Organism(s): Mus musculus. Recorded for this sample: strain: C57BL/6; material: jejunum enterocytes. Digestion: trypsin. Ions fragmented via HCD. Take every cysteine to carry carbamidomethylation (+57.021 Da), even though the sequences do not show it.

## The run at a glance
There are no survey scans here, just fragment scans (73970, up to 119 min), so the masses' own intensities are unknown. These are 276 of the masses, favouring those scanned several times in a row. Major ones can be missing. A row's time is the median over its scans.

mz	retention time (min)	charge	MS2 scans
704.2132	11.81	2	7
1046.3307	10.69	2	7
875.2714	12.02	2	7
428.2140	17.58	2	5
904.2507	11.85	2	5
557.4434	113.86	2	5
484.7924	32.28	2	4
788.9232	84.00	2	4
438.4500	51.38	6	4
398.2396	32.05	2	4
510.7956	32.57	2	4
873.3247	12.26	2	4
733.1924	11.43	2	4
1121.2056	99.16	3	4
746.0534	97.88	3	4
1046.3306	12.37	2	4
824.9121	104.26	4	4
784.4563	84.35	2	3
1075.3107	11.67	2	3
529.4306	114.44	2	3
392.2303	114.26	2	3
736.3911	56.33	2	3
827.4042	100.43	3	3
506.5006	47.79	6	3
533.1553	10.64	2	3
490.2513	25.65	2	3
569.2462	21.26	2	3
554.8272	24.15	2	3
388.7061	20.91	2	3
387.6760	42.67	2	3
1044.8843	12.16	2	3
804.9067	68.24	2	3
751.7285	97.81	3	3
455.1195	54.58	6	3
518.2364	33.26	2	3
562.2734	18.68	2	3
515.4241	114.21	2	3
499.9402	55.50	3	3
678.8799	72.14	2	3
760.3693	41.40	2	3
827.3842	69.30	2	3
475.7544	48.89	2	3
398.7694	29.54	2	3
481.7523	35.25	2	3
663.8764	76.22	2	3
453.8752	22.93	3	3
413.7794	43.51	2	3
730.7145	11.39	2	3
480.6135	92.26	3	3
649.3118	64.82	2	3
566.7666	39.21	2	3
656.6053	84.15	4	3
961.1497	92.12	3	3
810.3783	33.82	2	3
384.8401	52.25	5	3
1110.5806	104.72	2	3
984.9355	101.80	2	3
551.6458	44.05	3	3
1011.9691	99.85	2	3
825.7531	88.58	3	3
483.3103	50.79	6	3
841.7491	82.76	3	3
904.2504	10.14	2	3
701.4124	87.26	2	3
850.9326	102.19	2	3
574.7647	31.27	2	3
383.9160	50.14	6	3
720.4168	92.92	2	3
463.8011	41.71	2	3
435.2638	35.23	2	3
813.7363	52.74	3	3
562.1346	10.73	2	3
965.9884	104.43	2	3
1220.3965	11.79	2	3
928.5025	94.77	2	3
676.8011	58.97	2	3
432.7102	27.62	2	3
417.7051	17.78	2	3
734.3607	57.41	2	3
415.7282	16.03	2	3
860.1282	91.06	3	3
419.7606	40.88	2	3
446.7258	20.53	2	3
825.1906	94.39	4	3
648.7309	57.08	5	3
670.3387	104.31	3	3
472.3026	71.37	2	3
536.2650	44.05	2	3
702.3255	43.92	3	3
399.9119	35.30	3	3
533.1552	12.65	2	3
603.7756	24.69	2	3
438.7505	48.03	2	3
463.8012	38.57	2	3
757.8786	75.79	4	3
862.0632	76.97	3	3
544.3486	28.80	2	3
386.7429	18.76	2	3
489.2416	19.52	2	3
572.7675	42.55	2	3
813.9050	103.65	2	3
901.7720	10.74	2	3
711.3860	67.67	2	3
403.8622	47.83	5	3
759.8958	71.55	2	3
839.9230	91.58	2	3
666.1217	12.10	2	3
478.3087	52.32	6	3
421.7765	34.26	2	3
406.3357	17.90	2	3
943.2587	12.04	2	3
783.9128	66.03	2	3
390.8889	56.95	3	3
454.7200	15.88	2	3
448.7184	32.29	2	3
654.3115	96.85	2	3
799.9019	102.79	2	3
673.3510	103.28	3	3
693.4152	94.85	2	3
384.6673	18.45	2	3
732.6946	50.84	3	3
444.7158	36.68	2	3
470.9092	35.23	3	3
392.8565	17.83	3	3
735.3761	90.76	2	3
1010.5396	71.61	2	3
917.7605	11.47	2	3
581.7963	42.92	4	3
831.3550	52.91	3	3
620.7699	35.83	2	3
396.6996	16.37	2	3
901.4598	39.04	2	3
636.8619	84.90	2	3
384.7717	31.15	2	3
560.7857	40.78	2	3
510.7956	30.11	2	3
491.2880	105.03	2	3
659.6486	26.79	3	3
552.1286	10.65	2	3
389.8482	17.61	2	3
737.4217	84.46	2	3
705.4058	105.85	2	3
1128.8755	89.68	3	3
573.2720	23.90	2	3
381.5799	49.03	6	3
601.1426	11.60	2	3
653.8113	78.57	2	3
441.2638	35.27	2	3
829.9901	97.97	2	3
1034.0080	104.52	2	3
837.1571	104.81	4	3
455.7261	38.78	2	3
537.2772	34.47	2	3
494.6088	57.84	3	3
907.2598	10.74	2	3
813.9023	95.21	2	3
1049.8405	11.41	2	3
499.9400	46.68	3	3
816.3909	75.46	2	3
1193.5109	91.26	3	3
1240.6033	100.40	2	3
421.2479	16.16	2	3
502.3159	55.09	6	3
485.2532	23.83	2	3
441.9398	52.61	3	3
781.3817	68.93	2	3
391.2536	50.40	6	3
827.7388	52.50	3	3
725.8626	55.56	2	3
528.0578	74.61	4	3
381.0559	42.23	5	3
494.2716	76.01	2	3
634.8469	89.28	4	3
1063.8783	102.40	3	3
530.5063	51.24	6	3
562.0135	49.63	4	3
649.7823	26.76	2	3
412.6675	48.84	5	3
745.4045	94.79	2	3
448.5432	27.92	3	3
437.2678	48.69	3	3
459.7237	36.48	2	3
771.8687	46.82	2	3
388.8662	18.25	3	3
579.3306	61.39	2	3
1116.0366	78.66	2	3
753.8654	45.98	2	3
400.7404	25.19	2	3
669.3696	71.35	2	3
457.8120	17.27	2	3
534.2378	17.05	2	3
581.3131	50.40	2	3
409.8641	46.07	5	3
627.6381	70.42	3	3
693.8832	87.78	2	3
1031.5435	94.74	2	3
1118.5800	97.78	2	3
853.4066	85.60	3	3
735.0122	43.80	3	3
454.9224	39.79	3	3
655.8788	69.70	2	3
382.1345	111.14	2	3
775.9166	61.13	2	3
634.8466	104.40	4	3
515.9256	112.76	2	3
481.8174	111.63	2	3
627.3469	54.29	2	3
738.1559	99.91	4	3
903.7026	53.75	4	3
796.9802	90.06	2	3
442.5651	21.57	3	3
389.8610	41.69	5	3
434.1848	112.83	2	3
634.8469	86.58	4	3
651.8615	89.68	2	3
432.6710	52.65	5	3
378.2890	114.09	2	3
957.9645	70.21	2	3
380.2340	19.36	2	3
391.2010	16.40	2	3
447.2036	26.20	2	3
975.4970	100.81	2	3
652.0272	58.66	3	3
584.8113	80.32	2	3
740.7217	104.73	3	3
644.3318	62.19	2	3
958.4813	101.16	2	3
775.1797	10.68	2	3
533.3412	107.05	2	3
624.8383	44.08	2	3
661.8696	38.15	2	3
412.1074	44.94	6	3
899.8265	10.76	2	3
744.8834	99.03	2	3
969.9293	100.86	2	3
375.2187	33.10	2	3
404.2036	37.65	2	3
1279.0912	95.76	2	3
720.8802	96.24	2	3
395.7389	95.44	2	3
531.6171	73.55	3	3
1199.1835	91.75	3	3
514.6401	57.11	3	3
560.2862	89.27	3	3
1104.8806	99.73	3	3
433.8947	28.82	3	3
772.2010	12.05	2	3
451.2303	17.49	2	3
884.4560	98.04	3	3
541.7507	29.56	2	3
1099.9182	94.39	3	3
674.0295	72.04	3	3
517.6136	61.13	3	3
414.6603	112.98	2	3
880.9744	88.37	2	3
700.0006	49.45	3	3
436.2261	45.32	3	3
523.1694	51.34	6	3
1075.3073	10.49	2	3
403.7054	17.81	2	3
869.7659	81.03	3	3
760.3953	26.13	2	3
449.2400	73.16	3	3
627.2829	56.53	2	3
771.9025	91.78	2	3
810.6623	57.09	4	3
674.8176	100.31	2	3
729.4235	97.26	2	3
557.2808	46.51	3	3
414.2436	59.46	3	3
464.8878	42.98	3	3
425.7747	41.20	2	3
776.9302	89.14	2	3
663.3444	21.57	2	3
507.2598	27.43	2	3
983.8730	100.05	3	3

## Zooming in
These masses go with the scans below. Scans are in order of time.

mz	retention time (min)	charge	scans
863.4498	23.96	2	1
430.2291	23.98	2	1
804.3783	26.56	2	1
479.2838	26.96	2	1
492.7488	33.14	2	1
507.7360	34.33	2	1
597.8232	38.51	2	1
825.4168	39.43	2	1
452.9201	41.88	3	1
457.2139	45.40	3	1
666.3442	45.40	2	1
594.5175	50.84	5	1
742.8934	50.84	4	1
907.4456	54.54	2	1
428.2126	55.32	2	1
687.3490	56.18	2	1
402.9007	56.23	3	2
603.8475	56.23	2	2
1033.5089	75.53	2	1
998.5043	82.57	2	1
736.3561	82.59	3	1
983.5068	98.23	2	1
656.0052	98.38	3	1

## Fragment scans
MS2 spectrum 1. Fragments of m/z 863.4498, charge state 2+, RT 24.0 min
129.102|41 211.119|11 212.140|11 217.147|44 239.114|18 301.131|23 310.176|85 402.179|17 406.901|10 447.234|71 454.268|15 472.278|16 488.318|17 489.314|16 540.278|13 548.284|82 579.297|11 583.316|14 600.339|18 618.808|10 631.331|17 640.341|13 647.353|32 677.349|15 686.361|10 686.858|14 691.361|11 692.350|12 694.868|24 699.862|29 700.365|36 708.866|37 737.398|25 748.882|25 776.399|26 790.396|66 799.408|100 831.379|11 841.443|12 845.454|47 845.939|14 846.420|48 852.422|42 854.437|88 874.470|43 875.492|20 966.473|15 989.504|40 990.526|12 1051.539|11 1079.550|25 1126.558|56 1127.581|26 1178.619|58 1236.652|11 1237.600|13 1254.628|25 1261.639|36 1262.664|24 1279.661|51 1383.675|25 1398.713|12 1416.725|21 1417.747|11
Ion assignments: {"y2": 310.176, "y3": 447.234, "y4": 548.284, "y5": 647.353, "y7": 874.470, "y8": 989.504, "y9": 1126.558, "y10": 1254.628, "y11": 1383.675, "y12^2": 748.882, "y13^2": 799.408, "b4": 472.278, "b5": 600.339, "b6": 737.398, "b7": 852.422, "b8": 966.473, "b9": 1079.550, "b9^2": 540.278, "b10": 1178.619, "b11": 1279.661, "b11^2": 640.341, "b12": 1416.725, "b12^2": 708.866, "b13^2": 790.396, "y1-18": 129.102, "y10-17": 1237.600, "y10-18^2": 618.808, "b2-18": 212.140, "b4-18": 454.268, "b5-17": 583.316, "b11-18": 1261.639, "b11-18^2": 631.331, "b12-18": 1398.713, "b12-18^2": 699.862, "b12-17^2": 700.365, "prec-18^2": 854.437, "int. TH-28": 211.119, "int. TH": 239.114, "int. HY": 301.131, "int. THY": 402.179}
Shortlist:
1. KTLEQHDNIVTHYK 0.99

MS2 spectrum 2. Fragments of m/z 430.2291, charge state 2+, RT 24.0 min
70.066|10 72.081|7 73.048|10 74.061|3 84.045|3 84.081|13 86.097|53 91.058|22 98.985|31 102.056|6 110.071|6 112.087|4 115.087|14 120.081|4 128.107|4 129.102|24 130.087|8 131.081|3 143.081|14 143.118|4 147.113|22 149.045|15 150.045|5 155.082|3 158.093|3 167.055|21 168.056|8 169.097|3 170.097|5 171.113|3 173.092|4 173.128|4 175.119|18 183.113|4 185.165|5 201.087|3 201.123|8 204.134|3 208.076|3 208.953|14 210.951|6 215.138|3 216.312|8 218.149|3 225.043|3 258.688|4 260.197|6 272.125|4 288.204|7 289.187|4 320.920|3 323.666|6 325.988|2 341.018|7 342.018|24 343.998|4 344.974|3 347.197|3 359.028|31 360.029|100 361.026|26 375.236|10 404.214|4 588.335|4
Ion assignments: {"y1": 147.113, "y2": 218.149, "y3": 289.187, "y4": 404.214, "y6": 588.335, "b2": 143.081, "b3": 272.125, "y1-18": 129.102, "y1-17": 130.087, "y2-17": 201.123, "a2": 115.087, "E-18 immonium": 84.045, "K-17 immonium": 84.081, "L/I immonium": 86.097, "E immonium": 102.056}
Shortlist:
1. AAEALDAAK 0.99

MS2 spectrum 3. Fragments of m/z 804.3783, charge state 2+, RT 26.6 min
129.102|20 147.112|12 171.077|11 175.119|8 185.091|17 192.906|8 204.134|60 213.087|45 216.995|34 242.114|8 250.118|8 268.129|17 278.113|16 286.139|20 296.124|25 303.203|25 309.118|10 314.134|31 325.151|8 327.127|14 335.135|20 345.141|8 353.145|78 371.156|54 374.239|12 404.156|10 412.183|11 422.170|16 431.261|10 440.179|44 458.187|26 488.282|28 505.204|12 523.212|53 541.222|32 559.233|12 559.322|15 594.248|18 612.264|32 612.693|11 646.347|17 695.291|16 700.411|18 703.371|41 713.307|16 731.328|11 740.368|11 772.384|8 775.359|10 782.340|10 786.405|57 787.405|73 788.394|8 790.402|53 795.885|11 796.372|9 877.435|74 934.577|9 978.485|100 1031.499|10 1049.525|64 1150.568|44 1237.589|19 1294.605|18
Ion assignments: {"y1": 147.112, "y2": 204.134, "y3": 303.203, "y4": 374.239, "y5": 431.261, "y6": 488.282, "y7": 559.322, "y8": 646.347, "y9": 703.371, "y10": 790.402, "y11": 877.435, "y12": 978.485, "y13": 1049.525, "y14": 1150.568, "y15": 1237.589, "b2": 213.087, "b3": 314.134, "b4": 371.156, "b5": 458.187, "b6": 559.233, "y1-18": 129.102, "y13-18": 1031.499, "b3-18": 296.124, "b4-18": 353.145, "b5-18": 440.179, "b6-18": 541.222, "b7-18": 612.264, "b8-18": 713.307, "a2": 185.091, "a3": 286.139}
Shortlist:
1. (+26)-EGTGSTATSSGSAGGAVGK 0.90

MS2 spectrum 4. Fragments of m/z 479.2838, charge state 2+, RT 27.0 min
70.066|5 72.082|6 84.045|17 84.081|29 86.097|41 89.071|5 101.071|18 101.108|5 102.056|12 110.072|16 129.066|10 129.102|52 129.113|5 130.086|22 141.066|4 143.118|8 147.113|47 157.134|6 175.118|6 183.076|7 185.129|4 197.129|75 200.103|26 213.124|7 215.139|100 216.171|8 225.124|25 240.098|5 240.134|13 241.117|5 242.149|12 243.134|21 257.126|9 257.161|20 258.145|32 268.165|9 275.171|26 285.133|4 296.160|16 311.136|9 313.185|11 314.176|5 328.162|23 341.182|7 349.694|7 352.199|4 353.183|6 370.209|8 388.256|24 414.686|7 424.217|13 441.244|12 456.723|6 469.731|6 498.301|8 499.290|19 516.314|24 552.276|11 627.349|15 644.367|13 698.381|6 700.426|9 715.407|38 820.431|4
Ion assignments: {"y1": 175.118, "b2": 257.126, "b3": 370.209, "b5": 627.349, "b5^2": 314.176, "b2-17": 240.098, "b3-18": 352.199, "b3-17": 353.183, "a1": 101.071, "E-18 immonium": 84.045, "K-17 immonium": 84.081, "L/I immonium": 86.097, "K immonium": 101.108, "E immonium": 102.056, "R immonium": 129.113}
Shortlist:
1. QQLEKRR 0.25
2. KEPLETLK 0.05
3. none of these 0.70
The fragments do not clearly separate these candidates.

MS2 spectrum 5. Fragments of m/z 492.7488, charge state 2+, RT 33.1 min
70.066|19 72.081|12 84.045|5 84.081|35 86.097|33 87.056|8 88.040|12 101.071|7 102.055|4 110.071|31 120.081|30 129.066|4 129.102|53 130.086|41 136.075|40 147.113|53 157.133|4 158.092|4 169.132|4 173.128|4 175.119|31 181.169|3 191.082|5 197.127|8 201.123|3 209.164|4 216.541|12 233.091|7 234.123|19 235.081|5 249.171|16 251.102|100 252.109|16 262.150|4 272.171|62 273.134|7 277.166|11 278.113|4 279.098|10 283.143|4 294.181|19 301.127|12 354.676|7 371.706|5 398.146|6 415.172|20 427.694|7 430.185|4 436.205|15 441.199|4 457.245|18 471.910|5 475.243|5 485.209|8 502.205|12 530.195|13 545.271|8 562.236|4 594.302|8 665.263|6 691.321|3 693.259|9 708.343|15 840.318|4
Ion assignments: {"y1": 175.119, "y2": 272.171, "y5": 545.271, "y5^2": 273.134, "y6": 708.343, "y6^2": 354.676, "b2": 277.166, "y1-17": 158.092, "a2": 249.171, "P immonium": 70.066, "L/I immonium": 86.097, "D immonium": 88.040, "H immonium": 110.071, "Y immonium": 136.075}
Shortlist:
1. (+26)-LHYGTDPR 0.65
2. none of these 0.35

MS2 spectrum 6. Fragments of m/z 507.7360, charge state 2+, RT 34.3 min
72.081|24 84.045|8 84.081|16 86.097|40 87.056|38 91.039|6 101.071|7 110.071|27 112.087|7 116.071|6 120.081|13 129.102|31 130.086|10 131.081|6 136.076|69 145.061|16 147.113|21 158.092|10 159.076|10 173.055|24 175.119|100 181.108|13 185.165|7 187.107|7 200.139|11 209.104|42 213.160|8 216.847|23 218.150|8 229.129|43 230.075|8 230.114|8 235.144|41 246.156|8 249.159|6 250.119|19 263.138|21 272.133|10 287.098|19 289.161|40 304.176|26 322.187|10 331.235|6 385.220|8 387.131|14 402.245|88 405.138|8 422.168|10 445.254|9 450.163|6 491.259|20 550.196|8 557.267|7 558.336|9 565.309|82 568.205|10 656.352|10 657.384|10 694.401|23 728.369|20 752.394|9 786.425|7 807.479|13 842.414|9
Ion assignments: {"y1": 175.119, "y2": 289.161, "y3": 402.245, "y4": 565.309, "y5": 728.369, "y6": 842.414, "b2": 173.055, "b3": 287.098, "b4": 450.163, "y1-17": 158.092, "y2-17": 272.133, "y3-17": 385.220, "a2": 145.061, "a4": 422.168, "int. DN": 230.075, "L/I immonium": 86.097, "N immonium": 87.056, "R-17 immonium": 112.087, "Y immonium": 136.076}
Shortlist:
1. GDNYYLNR 0.99

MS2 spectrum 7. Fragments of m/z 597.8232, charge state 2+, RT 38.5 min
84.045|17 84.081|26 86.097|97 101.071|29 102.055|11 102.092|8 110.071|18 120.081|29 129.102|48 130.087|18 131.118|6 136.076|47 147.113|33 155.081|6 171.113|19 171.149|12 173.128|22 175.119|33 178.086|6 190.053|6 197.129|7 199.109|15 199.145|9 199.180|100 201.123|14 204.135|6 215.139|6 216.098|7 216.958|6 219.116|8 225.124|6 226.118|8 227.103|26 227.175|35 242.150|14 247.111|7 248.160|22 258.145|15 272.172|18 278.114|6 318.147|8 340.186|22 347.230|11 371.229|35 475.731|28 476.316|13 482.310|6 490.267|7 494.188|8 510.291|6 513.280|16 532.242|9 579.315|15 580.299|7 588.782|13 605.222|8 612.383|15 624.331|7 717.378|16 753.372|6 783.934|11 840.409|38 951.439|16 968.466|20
Ion assignments: {"y1": 147.113, "y2": 248.160, "y3": 347.230, "y4": 510.291, "y5": 624.331, "y6": 753.372, "y7": 840.409, "y8": 968.466, "b2": 227.175, "y1-18": 129.102, "y1-17": 130.087, "y8-17": 951.439, "y8-18^2": 475.731, "a2": 199.180, "int. VT-28": 173.128, "int. VT": 201.123, "int. QS": 216.098, "int. LQ": 242.150, "int. NY": 278.114, "int. SENY": 494.188, "E-18 immonium": 84.045, "K-17 immonium": 84.081, "L/I immonium": 86.097, "Q immonium": 101.071, "E immonium": 102.055, "Y immonium": 136.076}
Shortlist:
1. LLQSENYVTK 0.99

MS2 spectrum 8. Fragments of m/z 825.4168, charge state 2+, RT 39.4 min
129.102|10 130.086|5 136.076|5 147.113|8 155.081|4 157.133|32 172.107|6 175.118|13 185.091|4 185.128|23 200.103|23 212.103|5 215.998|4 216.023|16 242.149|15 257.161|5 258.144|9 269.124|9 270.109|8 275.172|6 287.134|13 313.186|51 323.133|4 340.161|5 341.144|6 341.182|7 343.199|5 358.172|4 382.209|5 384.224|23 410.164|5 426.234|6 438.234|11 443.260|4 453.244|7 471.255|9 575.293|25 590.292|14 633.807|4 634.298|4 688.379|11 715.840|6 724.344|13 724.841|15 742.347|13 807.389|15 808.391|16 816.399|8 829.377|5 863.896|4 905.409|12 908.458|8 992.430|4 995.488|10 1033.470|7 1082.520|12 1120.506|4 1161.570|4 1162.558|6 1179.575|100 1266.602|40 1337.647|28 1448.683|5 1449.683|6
Ion assignments: {"y1": 147.113, "y2": 275.172, "y3": 438.234, "y4": 575.293, "y5": 688.379, "y7": 908.458, "y8": 995.488, "y9": 1082.520, "y10": 1179.575, "y10^2": 590.292, "y11": 1266.602, "y11^2": 633.807, "y12": 1337.647, "b2": 185.128, "b3": 313.186, "b4": 384.224, "b5": 471.255, "y1-18": 129.102, "y1-17": 130.086, "y2-18": 257.161, "y2-17": 258.144, "y10-18": 1161.570, "y10-17": 1162.558, "y13-17": 1448.683, "y13-18^2": 724.344, "y13-17^2": 724.841, "b5-18": 453.244, "a2": 157.133, "a5": 443.260, "int. QA-28": 172.107, "int. SP": 185.091, "int. QA": 200.103, "int. LQ": 242.149, "int. QAS-18": 269.124, "int. QAS": 287.134, "Y immonium": 136.076, "y13-17 13C": 1449.683}
Shortlist:
1. ALQASPSSGYLHYQK 0.99

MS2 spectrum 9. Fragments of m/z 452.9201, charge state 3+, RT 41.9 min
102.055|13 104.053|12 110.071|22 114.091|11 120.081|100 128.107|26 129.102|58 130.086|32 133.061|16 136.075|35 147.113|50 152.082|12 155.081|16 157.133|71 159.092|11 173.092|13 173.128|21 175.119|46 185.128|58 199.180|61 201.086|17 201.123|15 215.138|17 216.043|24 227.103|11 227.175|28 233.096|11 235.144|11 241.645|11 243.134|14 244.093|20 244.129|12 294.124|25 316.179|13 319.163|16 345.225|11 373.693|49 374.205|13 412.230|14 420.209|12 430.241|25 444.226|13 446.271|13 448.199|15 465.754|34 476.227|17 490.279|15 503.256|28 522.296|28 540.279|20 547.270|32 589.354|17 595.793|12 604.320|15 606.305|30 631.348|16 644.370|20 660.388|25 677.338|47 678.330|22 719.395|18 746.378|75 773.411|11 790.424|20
Ion assignments: {"y1": 175.119, "y5": 631.348, "y5^2": 316.179, "y6": 746.378, "y6^2": 373.693, "y8^2": 465.754, "b2": 227.175, "a2": 199.180, "E immonium": 102.055}
Shortlist:
1. LLAEALN(deam)QVTQR 0.95

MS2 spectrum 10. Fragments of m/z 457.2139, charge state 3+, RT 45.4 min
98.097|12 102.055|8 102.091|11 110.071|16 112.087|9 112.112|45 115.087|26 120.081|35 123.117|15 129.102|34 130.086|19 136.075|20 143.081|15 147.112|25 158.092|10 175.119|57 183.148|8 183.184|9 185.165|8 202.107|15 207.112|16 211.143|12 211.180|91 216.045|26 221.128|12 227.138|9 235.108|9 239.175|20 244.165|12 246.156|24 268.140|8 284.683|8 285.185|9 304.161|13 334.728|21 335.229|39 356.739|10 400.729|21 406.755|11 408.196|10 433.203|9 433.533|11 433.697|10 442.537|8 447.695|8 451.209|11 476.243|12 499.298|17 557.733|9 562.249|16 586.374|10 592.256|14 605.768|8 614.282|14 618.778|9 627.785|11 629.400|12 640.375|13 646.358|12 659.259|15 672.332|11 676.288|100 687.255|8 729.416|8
Ion assignments: {"y1": 175.119, "y2": 246.156, "y4": 476.243, "y10^2": 557.733, "y11^2": 614.282, "y12^3": 433.533, "b2": 143.081, "y1-17": 158.092, "y11-17^2": 605.768, "b7-18": 676.288, "a2": 115.087, "prec-18^3": 451.209, "E immonium": 102.055, "R-17 immonium": 112.087}
Shortlist:
1. AALEGTLAETEAR + a calcium ion in place of two protons (+37.947 Da) (site open) 0.40
2. none of these 0.60

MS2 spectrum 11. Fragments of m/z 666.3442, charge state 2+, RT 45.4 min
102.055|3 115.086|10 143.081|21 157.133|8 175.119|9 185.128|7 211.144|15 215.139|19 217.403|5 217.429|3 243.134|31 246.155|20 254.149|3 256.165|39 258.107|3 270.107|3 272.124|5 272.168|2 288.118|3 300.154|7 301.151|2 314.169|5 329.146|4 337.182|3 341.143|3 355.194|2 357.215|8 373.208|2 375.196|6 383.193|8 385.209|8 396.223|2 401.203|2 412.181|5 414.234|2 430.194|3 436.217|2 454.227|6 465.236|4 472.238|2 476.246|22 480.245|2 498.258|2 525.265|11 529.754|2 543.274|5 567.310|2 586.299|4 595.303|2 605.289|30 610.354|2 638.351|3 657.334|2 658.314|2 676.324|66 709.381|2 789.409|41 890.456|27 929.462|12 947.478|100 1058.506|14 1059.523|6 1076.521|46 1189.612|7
Ion assignments: {"y1": 175.119, "y2": 246.155, "y3": 375.196, "y4": 476.246, "y5": 605.289, "y6": 676.324, "y7": 789.409, "y8": 890.456, "y9": 947.478, "y10": 1076.521, "y11": 1189.612, "y11^2": 595.303, "b2": 143.081, "b3": 256.165, "b4": 385.209, "b6": 543.274, "y6-18": 658.314, "y9-18": 929.462, "y9-18^2": 465.236, "y10-18": 1058.506, "y10-18^2": 529.754, "y11-18^2": 586.299, "b6-18": 525.265, "b7-18": 638.351, "b8-18": 709.381, "a2": 115.086, "a4": 357.215, "prec-18^2": 657.334, "int. AL-28": 157.133, "int. AL": 185.128, "int. TL": 215.139, "int. LE": 243.134, "int. EGT-18": 270.107, "int. EGT": 288.118, "int. LEG": 300.154, "int. ALE": 314.169, "int. LEGT": 401.203, "E immonium": 102.055}
Shortlist:
1. AALEGTLAETEAR 0.99

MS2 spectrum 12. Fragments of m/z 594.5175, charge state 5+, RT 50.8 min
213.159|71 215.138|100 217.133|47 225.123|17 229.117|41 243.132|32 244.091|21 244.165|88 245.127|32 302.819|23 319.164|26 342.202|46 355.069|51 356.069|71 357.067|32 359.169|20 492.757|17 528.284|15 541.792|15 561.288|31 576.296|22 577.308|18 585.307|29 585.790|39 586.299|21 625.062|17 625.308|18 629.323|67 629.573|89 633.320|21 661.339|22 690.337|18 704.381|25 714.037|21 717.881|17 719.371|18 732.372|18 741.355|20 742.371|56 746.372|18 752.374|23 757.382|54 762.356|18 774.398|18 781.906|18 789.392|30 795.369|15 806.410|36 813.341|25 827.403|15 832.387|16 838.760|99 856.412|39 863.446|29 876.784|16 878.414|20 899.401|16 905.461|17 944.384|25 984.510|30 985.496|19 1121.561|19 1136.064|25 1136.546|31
Ion assignments: {"y2": 244.165, "y7": 742.371, "y8": 856.412, "y9": 984.510, "y9^2": 492.757, "y10": 1121.561, "y10^2": 561.288, "y12^2": 661.339, "y13^2": 717.881, "y14^2": 781.906, "y15^2": 863.446, "y19^3": 719.371, "y20^3": 757.382, "y21^3": 806.410, "y22^3": 838.760, "b2": 213.159, "b3": 342.202, "int. PFN": 359.169}
Shortlist:
1. IVEIPFNSTNKYQLSIHKNPNASEPK 0.99

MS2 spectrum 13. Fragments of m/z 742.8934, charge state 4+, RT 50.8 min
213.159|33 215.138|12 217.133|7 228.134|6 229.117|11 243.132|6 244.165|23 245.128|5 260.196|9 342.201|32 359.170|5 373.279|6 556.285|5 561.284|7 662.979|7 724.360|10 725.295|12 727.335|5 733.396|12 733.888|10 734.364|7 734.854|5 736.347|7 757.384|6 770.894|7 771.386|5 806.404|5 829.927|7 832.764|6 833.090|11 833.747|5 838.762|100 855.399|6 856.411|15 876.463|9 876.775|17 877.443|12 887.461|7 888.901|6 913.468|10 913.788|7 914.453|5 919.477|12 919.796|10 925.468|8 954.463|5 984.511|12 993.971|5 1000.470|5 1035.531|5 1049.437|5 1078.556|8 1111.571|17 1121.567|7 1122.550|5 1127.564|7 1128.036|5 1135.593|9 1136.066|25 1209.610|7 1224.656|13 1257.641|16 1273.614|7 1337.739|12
Same neutral mass as scan 12, at another charge and at about the same time. The peaks in common include scan 12's y2, y8, y9, y10, y10^2, y20^3, y21^3 and y22^3.
Ion assignments: {"y2": 244.165, "y8": 856.411, "y9": 984.511, "y10": 1121.567, "y10^2": 561.284, "y19^2": 1078.556, "y20^2": 1135.593, "y20^3": 757.384, "y21^3": 806.404, "y22^2": 1257.641, "y22^3": 838.762, "y23^3": 876.463, "y24^3": 919.477, "b2": 213.159, "b3": 342.201, "y7-18": 724.360, "int. EI-28": 215.138, "int. PF-28": 217.133, "int. EI": 243.132, "int. PF": 245.128, "int. PFN": 359.170}
Shortlist:
1. IVEIPFNSTNKYQLSIHKNPNASEPK 0.90
Apparently also in the isolation window: EVATRPLTQDLLK/2 at m/z 742.43, with b2 229.117, y2 260.196, y3 373.279, b10 1111.571, b11 1224.656, b12 1337.739

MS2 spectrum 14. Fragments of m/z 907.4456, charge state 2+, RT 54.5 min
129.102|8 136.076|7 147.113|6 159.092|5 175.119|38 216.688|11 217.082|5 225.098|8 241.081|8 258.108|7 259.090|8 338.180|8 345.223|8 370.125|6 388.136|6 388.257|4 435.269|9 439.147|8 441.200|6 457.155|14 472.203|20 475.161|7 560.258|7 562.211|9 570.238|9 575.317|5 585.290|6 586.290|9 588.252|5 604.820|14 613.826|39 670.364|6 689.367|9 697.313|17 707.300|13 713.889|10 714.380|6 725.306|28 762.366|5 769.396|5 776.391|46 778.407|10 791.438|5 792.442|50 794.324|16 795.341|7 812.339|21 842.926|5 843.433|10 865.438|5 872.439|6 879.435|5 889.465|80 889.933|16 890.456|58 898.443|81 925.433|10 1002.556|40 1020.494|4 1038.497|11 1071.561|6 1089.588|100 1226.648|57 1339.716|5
Ion assignments: {"y1": 175.119, "y3": 345.223, "y5": 575.317, "y6": 689.367, "y7": 776.391, "y8": 889.465, "y9": 1002.556, "y10": 1089.588, "y11": 1226.648, "y11^2": 613.826, "y12": 1339.716, "y12^2": 670.364, "y13^2": 713.889, "y14^2": 778.407, "y15^2": 842.926, "b2": 259.090, "b3": 388.136, "b4": 475.161, "b5": 588.252, "b6": 725.306, "b7": 812.339, "b8": 925.433, "b9": 1038.497, "y8-17": 872.439, "y10-18": 1071.561, "y11-18^2": 604.820, "y14-18^2": 769.396, "b2-18": 241.081, "b3-18": 370.125, "b4-18": 457.155, "b5-18": 570.238, "b6-18": 707.300, "b7-18": 794.324, "b9-18": 1020.494, "a5": 560.258, "a6": 697.313, "prec-18^2": 898.443, "int. ES": 217.082, "int. HS": 225.098, "int. SLH": 338.180}
Shortlist:
1. EEESLHSIISNTEAVR 0.90

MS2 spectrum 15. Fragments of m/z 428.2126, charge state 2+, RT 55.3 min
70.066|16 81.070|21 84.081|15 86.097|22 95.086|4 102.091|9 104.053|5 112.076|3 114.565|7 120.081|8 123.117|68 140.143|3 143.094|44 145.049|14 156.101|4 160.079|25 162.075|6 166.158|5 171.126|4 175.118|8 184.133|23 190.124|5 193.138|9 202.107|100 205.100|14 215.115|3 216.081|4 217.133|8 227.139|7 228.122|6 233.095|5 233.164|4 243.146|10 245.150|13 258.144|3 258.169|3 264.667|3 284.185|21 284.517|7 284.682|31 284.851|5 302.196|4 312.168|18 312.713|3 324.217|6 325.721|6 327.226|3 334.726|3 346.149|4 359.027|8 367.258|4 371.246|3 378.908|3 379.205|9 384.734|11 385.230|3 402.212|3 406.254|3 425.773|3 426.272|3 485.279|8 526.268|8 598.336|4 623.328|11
Ion assignments: {"y1": 175.118, "y3": 379.205, "y5": 623.328, "y5^2": 312.168, "b2": 233.095, "a2": 205.100, "P immonium": 70.066, "M immonium": 104.053, "F immonium": 120.081}
Shortlist:
1. MTPFGFR 0.85
2. none of these 0.15

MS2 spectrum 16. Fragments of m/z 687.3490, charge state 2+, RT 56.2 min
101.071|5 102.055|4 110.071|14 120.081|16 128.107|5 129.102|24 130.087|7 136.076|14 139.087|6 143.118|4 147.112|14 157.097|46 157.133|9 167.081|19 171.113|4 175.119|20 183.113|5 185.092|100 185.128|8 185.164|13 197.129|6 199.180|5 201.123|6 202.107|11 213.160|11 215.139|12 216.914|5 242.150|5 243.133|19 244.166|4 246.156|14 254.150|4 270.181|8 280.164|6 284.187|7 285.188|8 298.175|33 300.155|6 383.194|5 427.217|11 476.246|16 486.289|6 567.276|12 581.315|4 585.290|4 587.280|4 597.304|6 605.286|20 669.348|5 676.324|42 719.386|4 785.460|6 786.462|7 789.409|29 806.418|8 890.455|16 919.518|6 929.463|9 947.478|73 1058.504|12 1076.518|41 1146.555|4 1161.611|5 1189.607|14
Against scan 11, the neutral mass is about 42.01 Da heavier. Recurring here: that scan's y4, y5, y6, y7, y8, y9, y10 and y11. Shifted by that mass: scan 11's b2 to 185.092, b3 to 298.175, b4 to 427.217, b6 to 585.290.
Ion assignments: {"y1": 175.119, "y2": 246.156, "y4": 476.246, "y5": 605.286, "y6": 676.324, "y7": 789.409, "y8": 890.455, "y9": 947.478, "y10": 1076.518, "y11": 1189.607, "b2": 185.092, "b3": 298.175, "b4": 427.217, "b6": 585.290, "y5-18": 587.280, "y9-18": 929.463, "y10-18": 1058.504, "b2-18": 167.081, "b3-18": 280.164, "b6-18": 567.276, "a2": 157.097, "a3": 270.181, "int. AL-28": 157.133, "int. AL": 185.128, "int. TL-18": 197.129, "int. TL": 215.139, "int. LE": 243.133, "int. LEG": 300.155, "E immonium": 102.055}
Shortlist:
1. (ac)-AALEGTLAETEAR 0.85
2. none of these 0.15

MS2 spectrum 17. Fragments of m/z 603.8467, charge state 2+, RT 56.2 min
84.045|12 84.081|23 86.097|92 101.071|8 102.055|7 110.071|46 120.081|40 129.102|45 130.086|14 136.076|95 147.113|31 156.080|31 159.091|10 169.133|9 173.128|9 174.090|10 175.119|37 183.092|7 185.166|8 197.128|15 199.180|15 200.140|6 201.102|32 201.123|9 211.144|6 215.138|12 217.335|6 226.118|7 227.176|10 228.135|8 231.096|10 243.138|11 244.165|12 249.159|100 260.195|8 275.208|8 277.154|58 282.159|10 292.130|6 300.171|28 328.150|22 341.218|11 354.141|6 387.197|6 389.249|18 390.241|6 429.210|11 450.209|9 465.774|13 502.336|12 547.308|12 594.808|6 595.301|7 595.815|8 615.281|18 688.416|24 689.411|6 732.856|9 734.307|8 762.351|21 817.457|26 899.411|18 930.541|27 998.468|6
Ion assignments: {"y1": 147.113, "y2": 275.208, "y3": 389.249, "y4": 502.336, "y5": 688.416, "y6": 817.457, "y7": 930.541, "y7^2": 465.774, "y8^2": 547.308, "b2": 277.154, "b3": 390.241, "y1-18": 129.102, "y1-17": 130.086, "a2": 249.159, "int. IN-28": 200.140, "int. IN": 228.135, "int. WI": 300.171, "int. LEW": 429.210, "E-18 immonium": 84.045, "K-17 immonium": 84.081, "L/I immonium": 86.097, "E immonium": 102.055, "Y immonium": 136.076, "W immonium": 159.091}
Shortlist:
1. LYLEWINKK 0.99

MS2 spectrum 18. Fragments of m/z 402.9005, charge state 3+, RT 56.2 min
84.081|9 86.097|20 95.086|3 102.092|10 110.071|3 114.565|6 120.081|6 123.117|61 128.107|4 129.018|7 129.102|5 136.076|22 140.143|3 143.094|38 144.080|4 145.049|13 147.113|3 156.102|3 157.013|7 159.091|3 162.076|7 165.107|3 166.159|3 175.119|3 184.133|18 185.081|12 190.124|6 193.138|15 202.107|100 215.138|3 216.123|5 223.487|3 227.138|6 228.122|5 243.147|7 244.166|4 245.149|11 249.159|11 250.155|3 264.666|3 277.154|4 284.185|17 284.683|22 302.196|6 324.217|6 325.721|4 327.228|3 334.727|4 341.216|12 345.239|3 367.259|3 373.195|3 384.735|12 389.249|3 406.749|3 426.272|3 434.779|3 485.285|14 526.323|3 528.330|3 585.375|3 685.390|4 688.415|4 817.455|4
Same neutral mass as scan 17, at another charge and at about the same time. Recurring here: that scan's b2, y1, y3, y5 and y6.
Ion assignments: {"y1": 147.113, "y3": 389.249, "y5": 688.415, "y6": 817.455, "b2": 277.154, "y1-18": 129.102, "a2": 249.159, "K-17 immonium": 84.081, "L/I immonium": 86.097, "Y immonium": 136.076, "W immonium": 159.091}
Shortlist:
1. LYLEWINKK 0.90

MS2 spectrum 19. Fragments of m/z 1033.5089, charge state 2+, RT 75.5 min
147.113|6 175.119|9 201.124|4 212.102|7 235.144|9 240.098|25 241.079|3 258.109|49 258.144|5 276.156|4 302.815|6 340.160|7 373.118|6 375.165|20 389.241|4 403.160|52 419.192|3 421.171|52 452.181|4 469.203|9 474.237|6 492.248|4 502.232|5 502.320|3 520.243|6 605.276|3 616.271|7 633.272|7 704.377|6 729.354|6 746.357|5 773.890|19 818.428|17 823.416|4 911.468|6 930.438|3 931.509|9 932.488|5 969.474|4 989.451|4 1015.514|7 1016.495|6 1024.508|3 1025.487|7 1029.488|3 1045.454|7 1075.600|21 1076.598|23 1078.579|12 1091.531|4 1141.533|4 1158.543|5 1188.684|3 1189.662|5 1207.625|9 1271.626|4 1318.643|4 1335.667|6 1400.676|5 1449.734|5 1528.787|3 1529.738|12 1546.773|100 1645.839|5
Ion assignments: {"y1": 147.113, "y2": 276.156, "y3": 389.241, "y4": 502.320, "y6": 704.377, "y7": 818.428, "y8": 931.509, "y9": 1078.579, "y10": 1207.625, "y11": 1335.667, "y12": 1449.734, "y13": 1546.773, "y13^2": 773.890, "y14": 1645.839, "y14^2": 823.416, "b2": 258.109, "b3": 421.171, "b4": 520.243, "y2-18": 258.144, "y11-17": 1318.643, "y13-18": 1528.787, "y13-17": 1529.738, "b2-18": 240.098, "b2-17": 241.079, "b3-18": 403.160, "b4-18": 502.232, "a4": 492.248, "prec-18^2": 1024.508, "int. PN": 212.102, "int. PNQ": 340.160, "int. PNQE": 469.203, "int. YVPN": 474.237, "int. PNQEF": 616.271, "int. PNQEFI": 729.354}
Shortlist:
1. EQYVPNQEFINSDLLEK 0.99

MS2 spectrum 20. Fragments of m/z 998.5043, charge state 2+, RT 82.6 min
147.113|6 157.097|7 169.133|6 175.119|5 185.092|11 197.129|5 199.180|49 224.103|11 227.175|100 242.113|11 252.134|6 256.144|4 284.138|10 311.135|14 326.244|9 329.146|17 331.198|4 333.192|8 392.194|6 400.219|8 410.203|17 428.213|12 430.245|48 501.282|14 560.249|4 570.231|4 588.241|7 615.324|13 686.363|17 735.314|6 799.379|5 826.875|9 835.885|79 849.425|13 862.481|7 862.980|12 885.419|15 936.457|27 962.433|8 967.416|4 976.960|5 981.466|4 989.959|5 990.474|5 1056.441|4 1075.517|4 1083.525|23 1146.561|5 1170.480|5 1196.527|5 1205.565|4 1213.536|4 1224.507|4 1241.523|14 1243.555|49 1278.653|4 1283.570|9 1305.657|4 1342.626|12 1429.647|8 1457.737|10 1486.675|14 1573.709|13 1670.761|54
Ion assignments: {"y1": 147.113, "y2": 333.192, "y3": 430.245, "y4": 501.282, "y5": 615.324, "y6": 686.363, "y7": 849.425, "y8": 936.457, "y9": 1083.525, "y10": 1243.555, "y11": 1342.626, "y12": 1429.647, "y13": 1486.675, "y14": 1573.709, "y15": 1670.761, "y15^2": 835.885, "y16^2": 885.419, "b2": 227.175, "b3": 326.244, "y15-18^2": 826.875, "a2": 199.180, "int. PS-28": 157.097, "int. VP-28": 169.133, "int. PS": 185.092, "int. VP": 197.129, "int. PSG-18": 224.103, "int. PSG": 242.113, "int. PW-28": 256.144, "int. PW": 284.138, "int. PSGS": 329.146, "int. PSGSV": 428.213, "int. PSGSVC": 588.241}
Shortlist:
1. LLVPSGSVCFSYANAPWK 0.99
Apparently also in the isolation window: ADHQPLTEASYVNLPTIALCNTDSPLR/3 at m/z 999.50, with y1 175.119, y8 962.433, y9 1075.517, y10 1146.561, y13 1457.737

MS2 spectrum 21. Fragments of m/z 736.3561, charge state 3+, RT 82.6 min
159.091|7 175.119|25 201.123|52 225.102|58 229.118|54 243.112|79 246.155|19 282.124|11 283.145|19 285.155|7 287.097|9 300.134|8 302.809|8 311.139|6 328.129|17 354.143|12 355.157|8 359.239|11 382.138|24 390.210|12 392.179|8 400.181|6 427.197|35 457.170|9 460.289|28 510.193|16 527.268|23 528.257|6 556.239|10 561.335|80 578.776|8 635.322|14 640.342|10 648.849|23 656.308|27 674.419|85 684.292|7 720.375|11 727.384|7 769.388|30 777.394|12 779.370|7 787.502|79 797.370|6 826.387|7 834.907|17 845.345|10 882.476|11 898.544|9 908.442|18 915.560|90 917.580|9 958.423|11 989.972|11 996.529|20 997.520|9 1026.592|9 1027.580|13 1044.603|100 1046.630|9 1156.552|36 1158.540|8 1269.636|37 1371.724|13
Ion assignments: {"y1": 175.119, "y3": 390.210, "y4": 527.268, "y5": 656.308, "y6": 769.388, "y7": 882.476, "y8": 996.529, "y9": 1156.552, "y9^2": 578.776, "y10": 1269.636, "y10^2": 635.322, "y12^2": 720.375, "y13^2": 777.394, "y14^2": 834.907, "y15^2": 908.442, "y16^2": 989.972, "b2": 229.118, "b3": 392.179, "y14-17^2": 826.387, "a2": 201.123, "int. NGI": 285.155, "int. DNG": 287.097, "int. EHS": 354.143, "int. DNGI": 400.181}
Shortlist:
1. VEYFDNGIICNLIEHSQR 0.99

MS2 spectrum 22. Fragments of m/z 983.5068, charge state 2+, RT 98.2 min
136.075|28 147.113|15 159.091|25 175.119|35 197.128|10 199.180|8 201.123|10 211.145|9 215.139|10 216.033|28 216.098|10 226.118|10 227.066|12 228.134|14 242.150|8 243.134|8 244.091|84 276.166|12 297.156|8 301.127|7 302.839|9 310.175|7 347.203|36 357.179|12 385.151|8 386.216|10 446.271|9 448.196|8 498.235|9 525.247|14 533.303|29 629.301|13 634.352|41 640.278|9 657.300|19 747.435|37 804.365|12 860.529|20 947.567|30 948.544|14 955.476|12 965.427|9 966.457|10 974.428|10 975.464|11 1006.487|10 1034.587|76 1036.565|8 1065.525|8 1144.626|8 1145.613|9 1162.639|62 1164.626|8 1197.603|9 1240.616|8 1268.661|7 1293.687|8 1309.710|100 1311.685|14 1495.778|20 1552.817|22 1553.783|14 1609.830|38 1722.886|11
Ion assignments: {"y1": 175.119, "y2": 276.166, "y3": 347.203, "y4": 446.271, "y5": 533.303, "y6": 634.352, "y7": 747.435, "y8": 860.529, "y10": 1034.587, "y11": 1162.639, "y12": 1309.710, "y13": 1495.778, "y14": 1552.817, "y15": 1609.830, "b2": 244.091, "b3": 357.179, "b6": 657.300, "b7": 804.365, "y11-18": 1144.626, "y11-17": 1145.613, "b2-17": 227.066, "b6-17": 640.278, "a2": 216.098, "a6": 629.301, "int. LT-18": 197.128, "int. SL": 201.123, "int. LT": 215.139, "int. LGG": 228.134, "int. QL": 242.150, "int. GGW": 301.127, "int. GGWF": 448.196, "W immonium": 159.091}
Shortlist:
1. DQLGGWFQSSLLTSVATR 0.99

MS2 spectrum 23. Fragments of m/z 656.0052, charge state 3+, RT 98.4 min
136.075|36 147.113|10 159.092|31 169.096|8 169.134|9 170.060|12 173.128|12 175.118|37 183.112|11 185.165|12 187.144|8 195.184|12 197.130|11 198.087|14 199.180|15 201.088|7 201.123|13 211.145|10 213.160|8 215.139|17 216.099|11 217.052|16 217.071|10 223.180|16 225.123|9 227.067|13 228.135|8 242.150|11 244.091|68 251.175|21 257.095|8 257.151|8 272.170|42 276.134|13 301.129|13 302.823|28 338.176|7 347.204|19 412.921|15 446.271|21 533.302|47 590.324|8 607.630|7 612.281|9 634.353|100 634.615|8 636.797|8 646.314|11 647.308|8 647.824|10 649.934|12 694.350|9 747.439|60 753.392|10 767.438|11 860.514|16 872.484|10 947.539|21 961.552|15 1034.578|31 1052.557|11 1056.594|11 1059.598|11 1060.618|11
Same neutral mass as scan 22, in a different charge state and at about the same time. Shared peaks include scan 22's y1, y3, y4, y5, y6, y7, y8 and y10.
Ion assignments: {"y1": 175.118, "y3": 347.204, "y4": 446.271, "y5": 533.302, "y6": 634.353, "y7": 747.439, "y8": 860.514, "y9": 947.539, "y10": 1034.578, "b2": 244.091, "b2-17": 227.067, "a2": 216.099, "int. SL-28": 173.128, "int. SL-18": 183.112, "int. LT-28": 187.144, "int. LT-18": 197.130, "int. SL": 201.123, "int. LT": 215.139, "int. LGG": 228.135, "int. QL": 242.150, "int. FQ": 276.134, "int. GGW": 301.129, "W immonium": 159.092}
Shortlist:
1. DQLGGWFQSSLLTSVATR 0.99

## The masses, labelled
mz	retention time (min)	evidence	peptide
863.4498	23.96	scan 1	KTLEQHDNIVTHYK
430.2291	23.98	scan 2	AAEALDAAK
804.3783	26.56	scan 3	(+26)-EGTGSTATSSGSAGGAVGK
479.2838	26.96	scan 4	QQLEKRR (only a guess)
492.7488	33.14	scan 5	(+26)-LHYGTDPR (uncertain)
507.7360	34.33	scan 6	GDNYYLNR
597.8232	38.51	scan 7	LLQSENYVTK
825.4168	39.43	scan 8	ALQASPSSGYLHYQK
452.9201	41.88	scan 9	LLAEALN(deam)QVTQR
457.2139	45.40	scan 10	AALEGTLAETEAR with a calcium ion in place of two protons (+37.947 Da); the site is not settled (only a guess)
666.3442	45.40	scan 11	AALEGTLAETEAR
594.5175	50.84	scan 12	IVEIPFNSTNKYQLSIHKNPNASEPK
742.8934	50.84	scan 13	IVEIPFNSTNKYQLSIHKNPNASEPK
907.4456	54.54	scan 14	EEESLHSIISNTEAVR
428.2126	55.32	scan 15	MTPFGFR
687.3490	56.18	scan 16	(ac)-AALEGTLAETEAR
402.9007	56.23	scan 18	LYLEWINKK
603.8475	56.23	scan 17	LYLEWINKK
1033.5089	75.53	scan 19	EQYVPNQEFINSDLLEK
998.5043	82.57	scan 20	LLVPSGSVCFSYANAPWK
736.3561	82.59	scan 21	VEYFDNGIICNLIEHSQR
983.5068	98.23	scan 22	DQLGGWFQSSLLTSVATR
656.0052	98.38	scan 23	DQLGGWFQSSLLTSVATR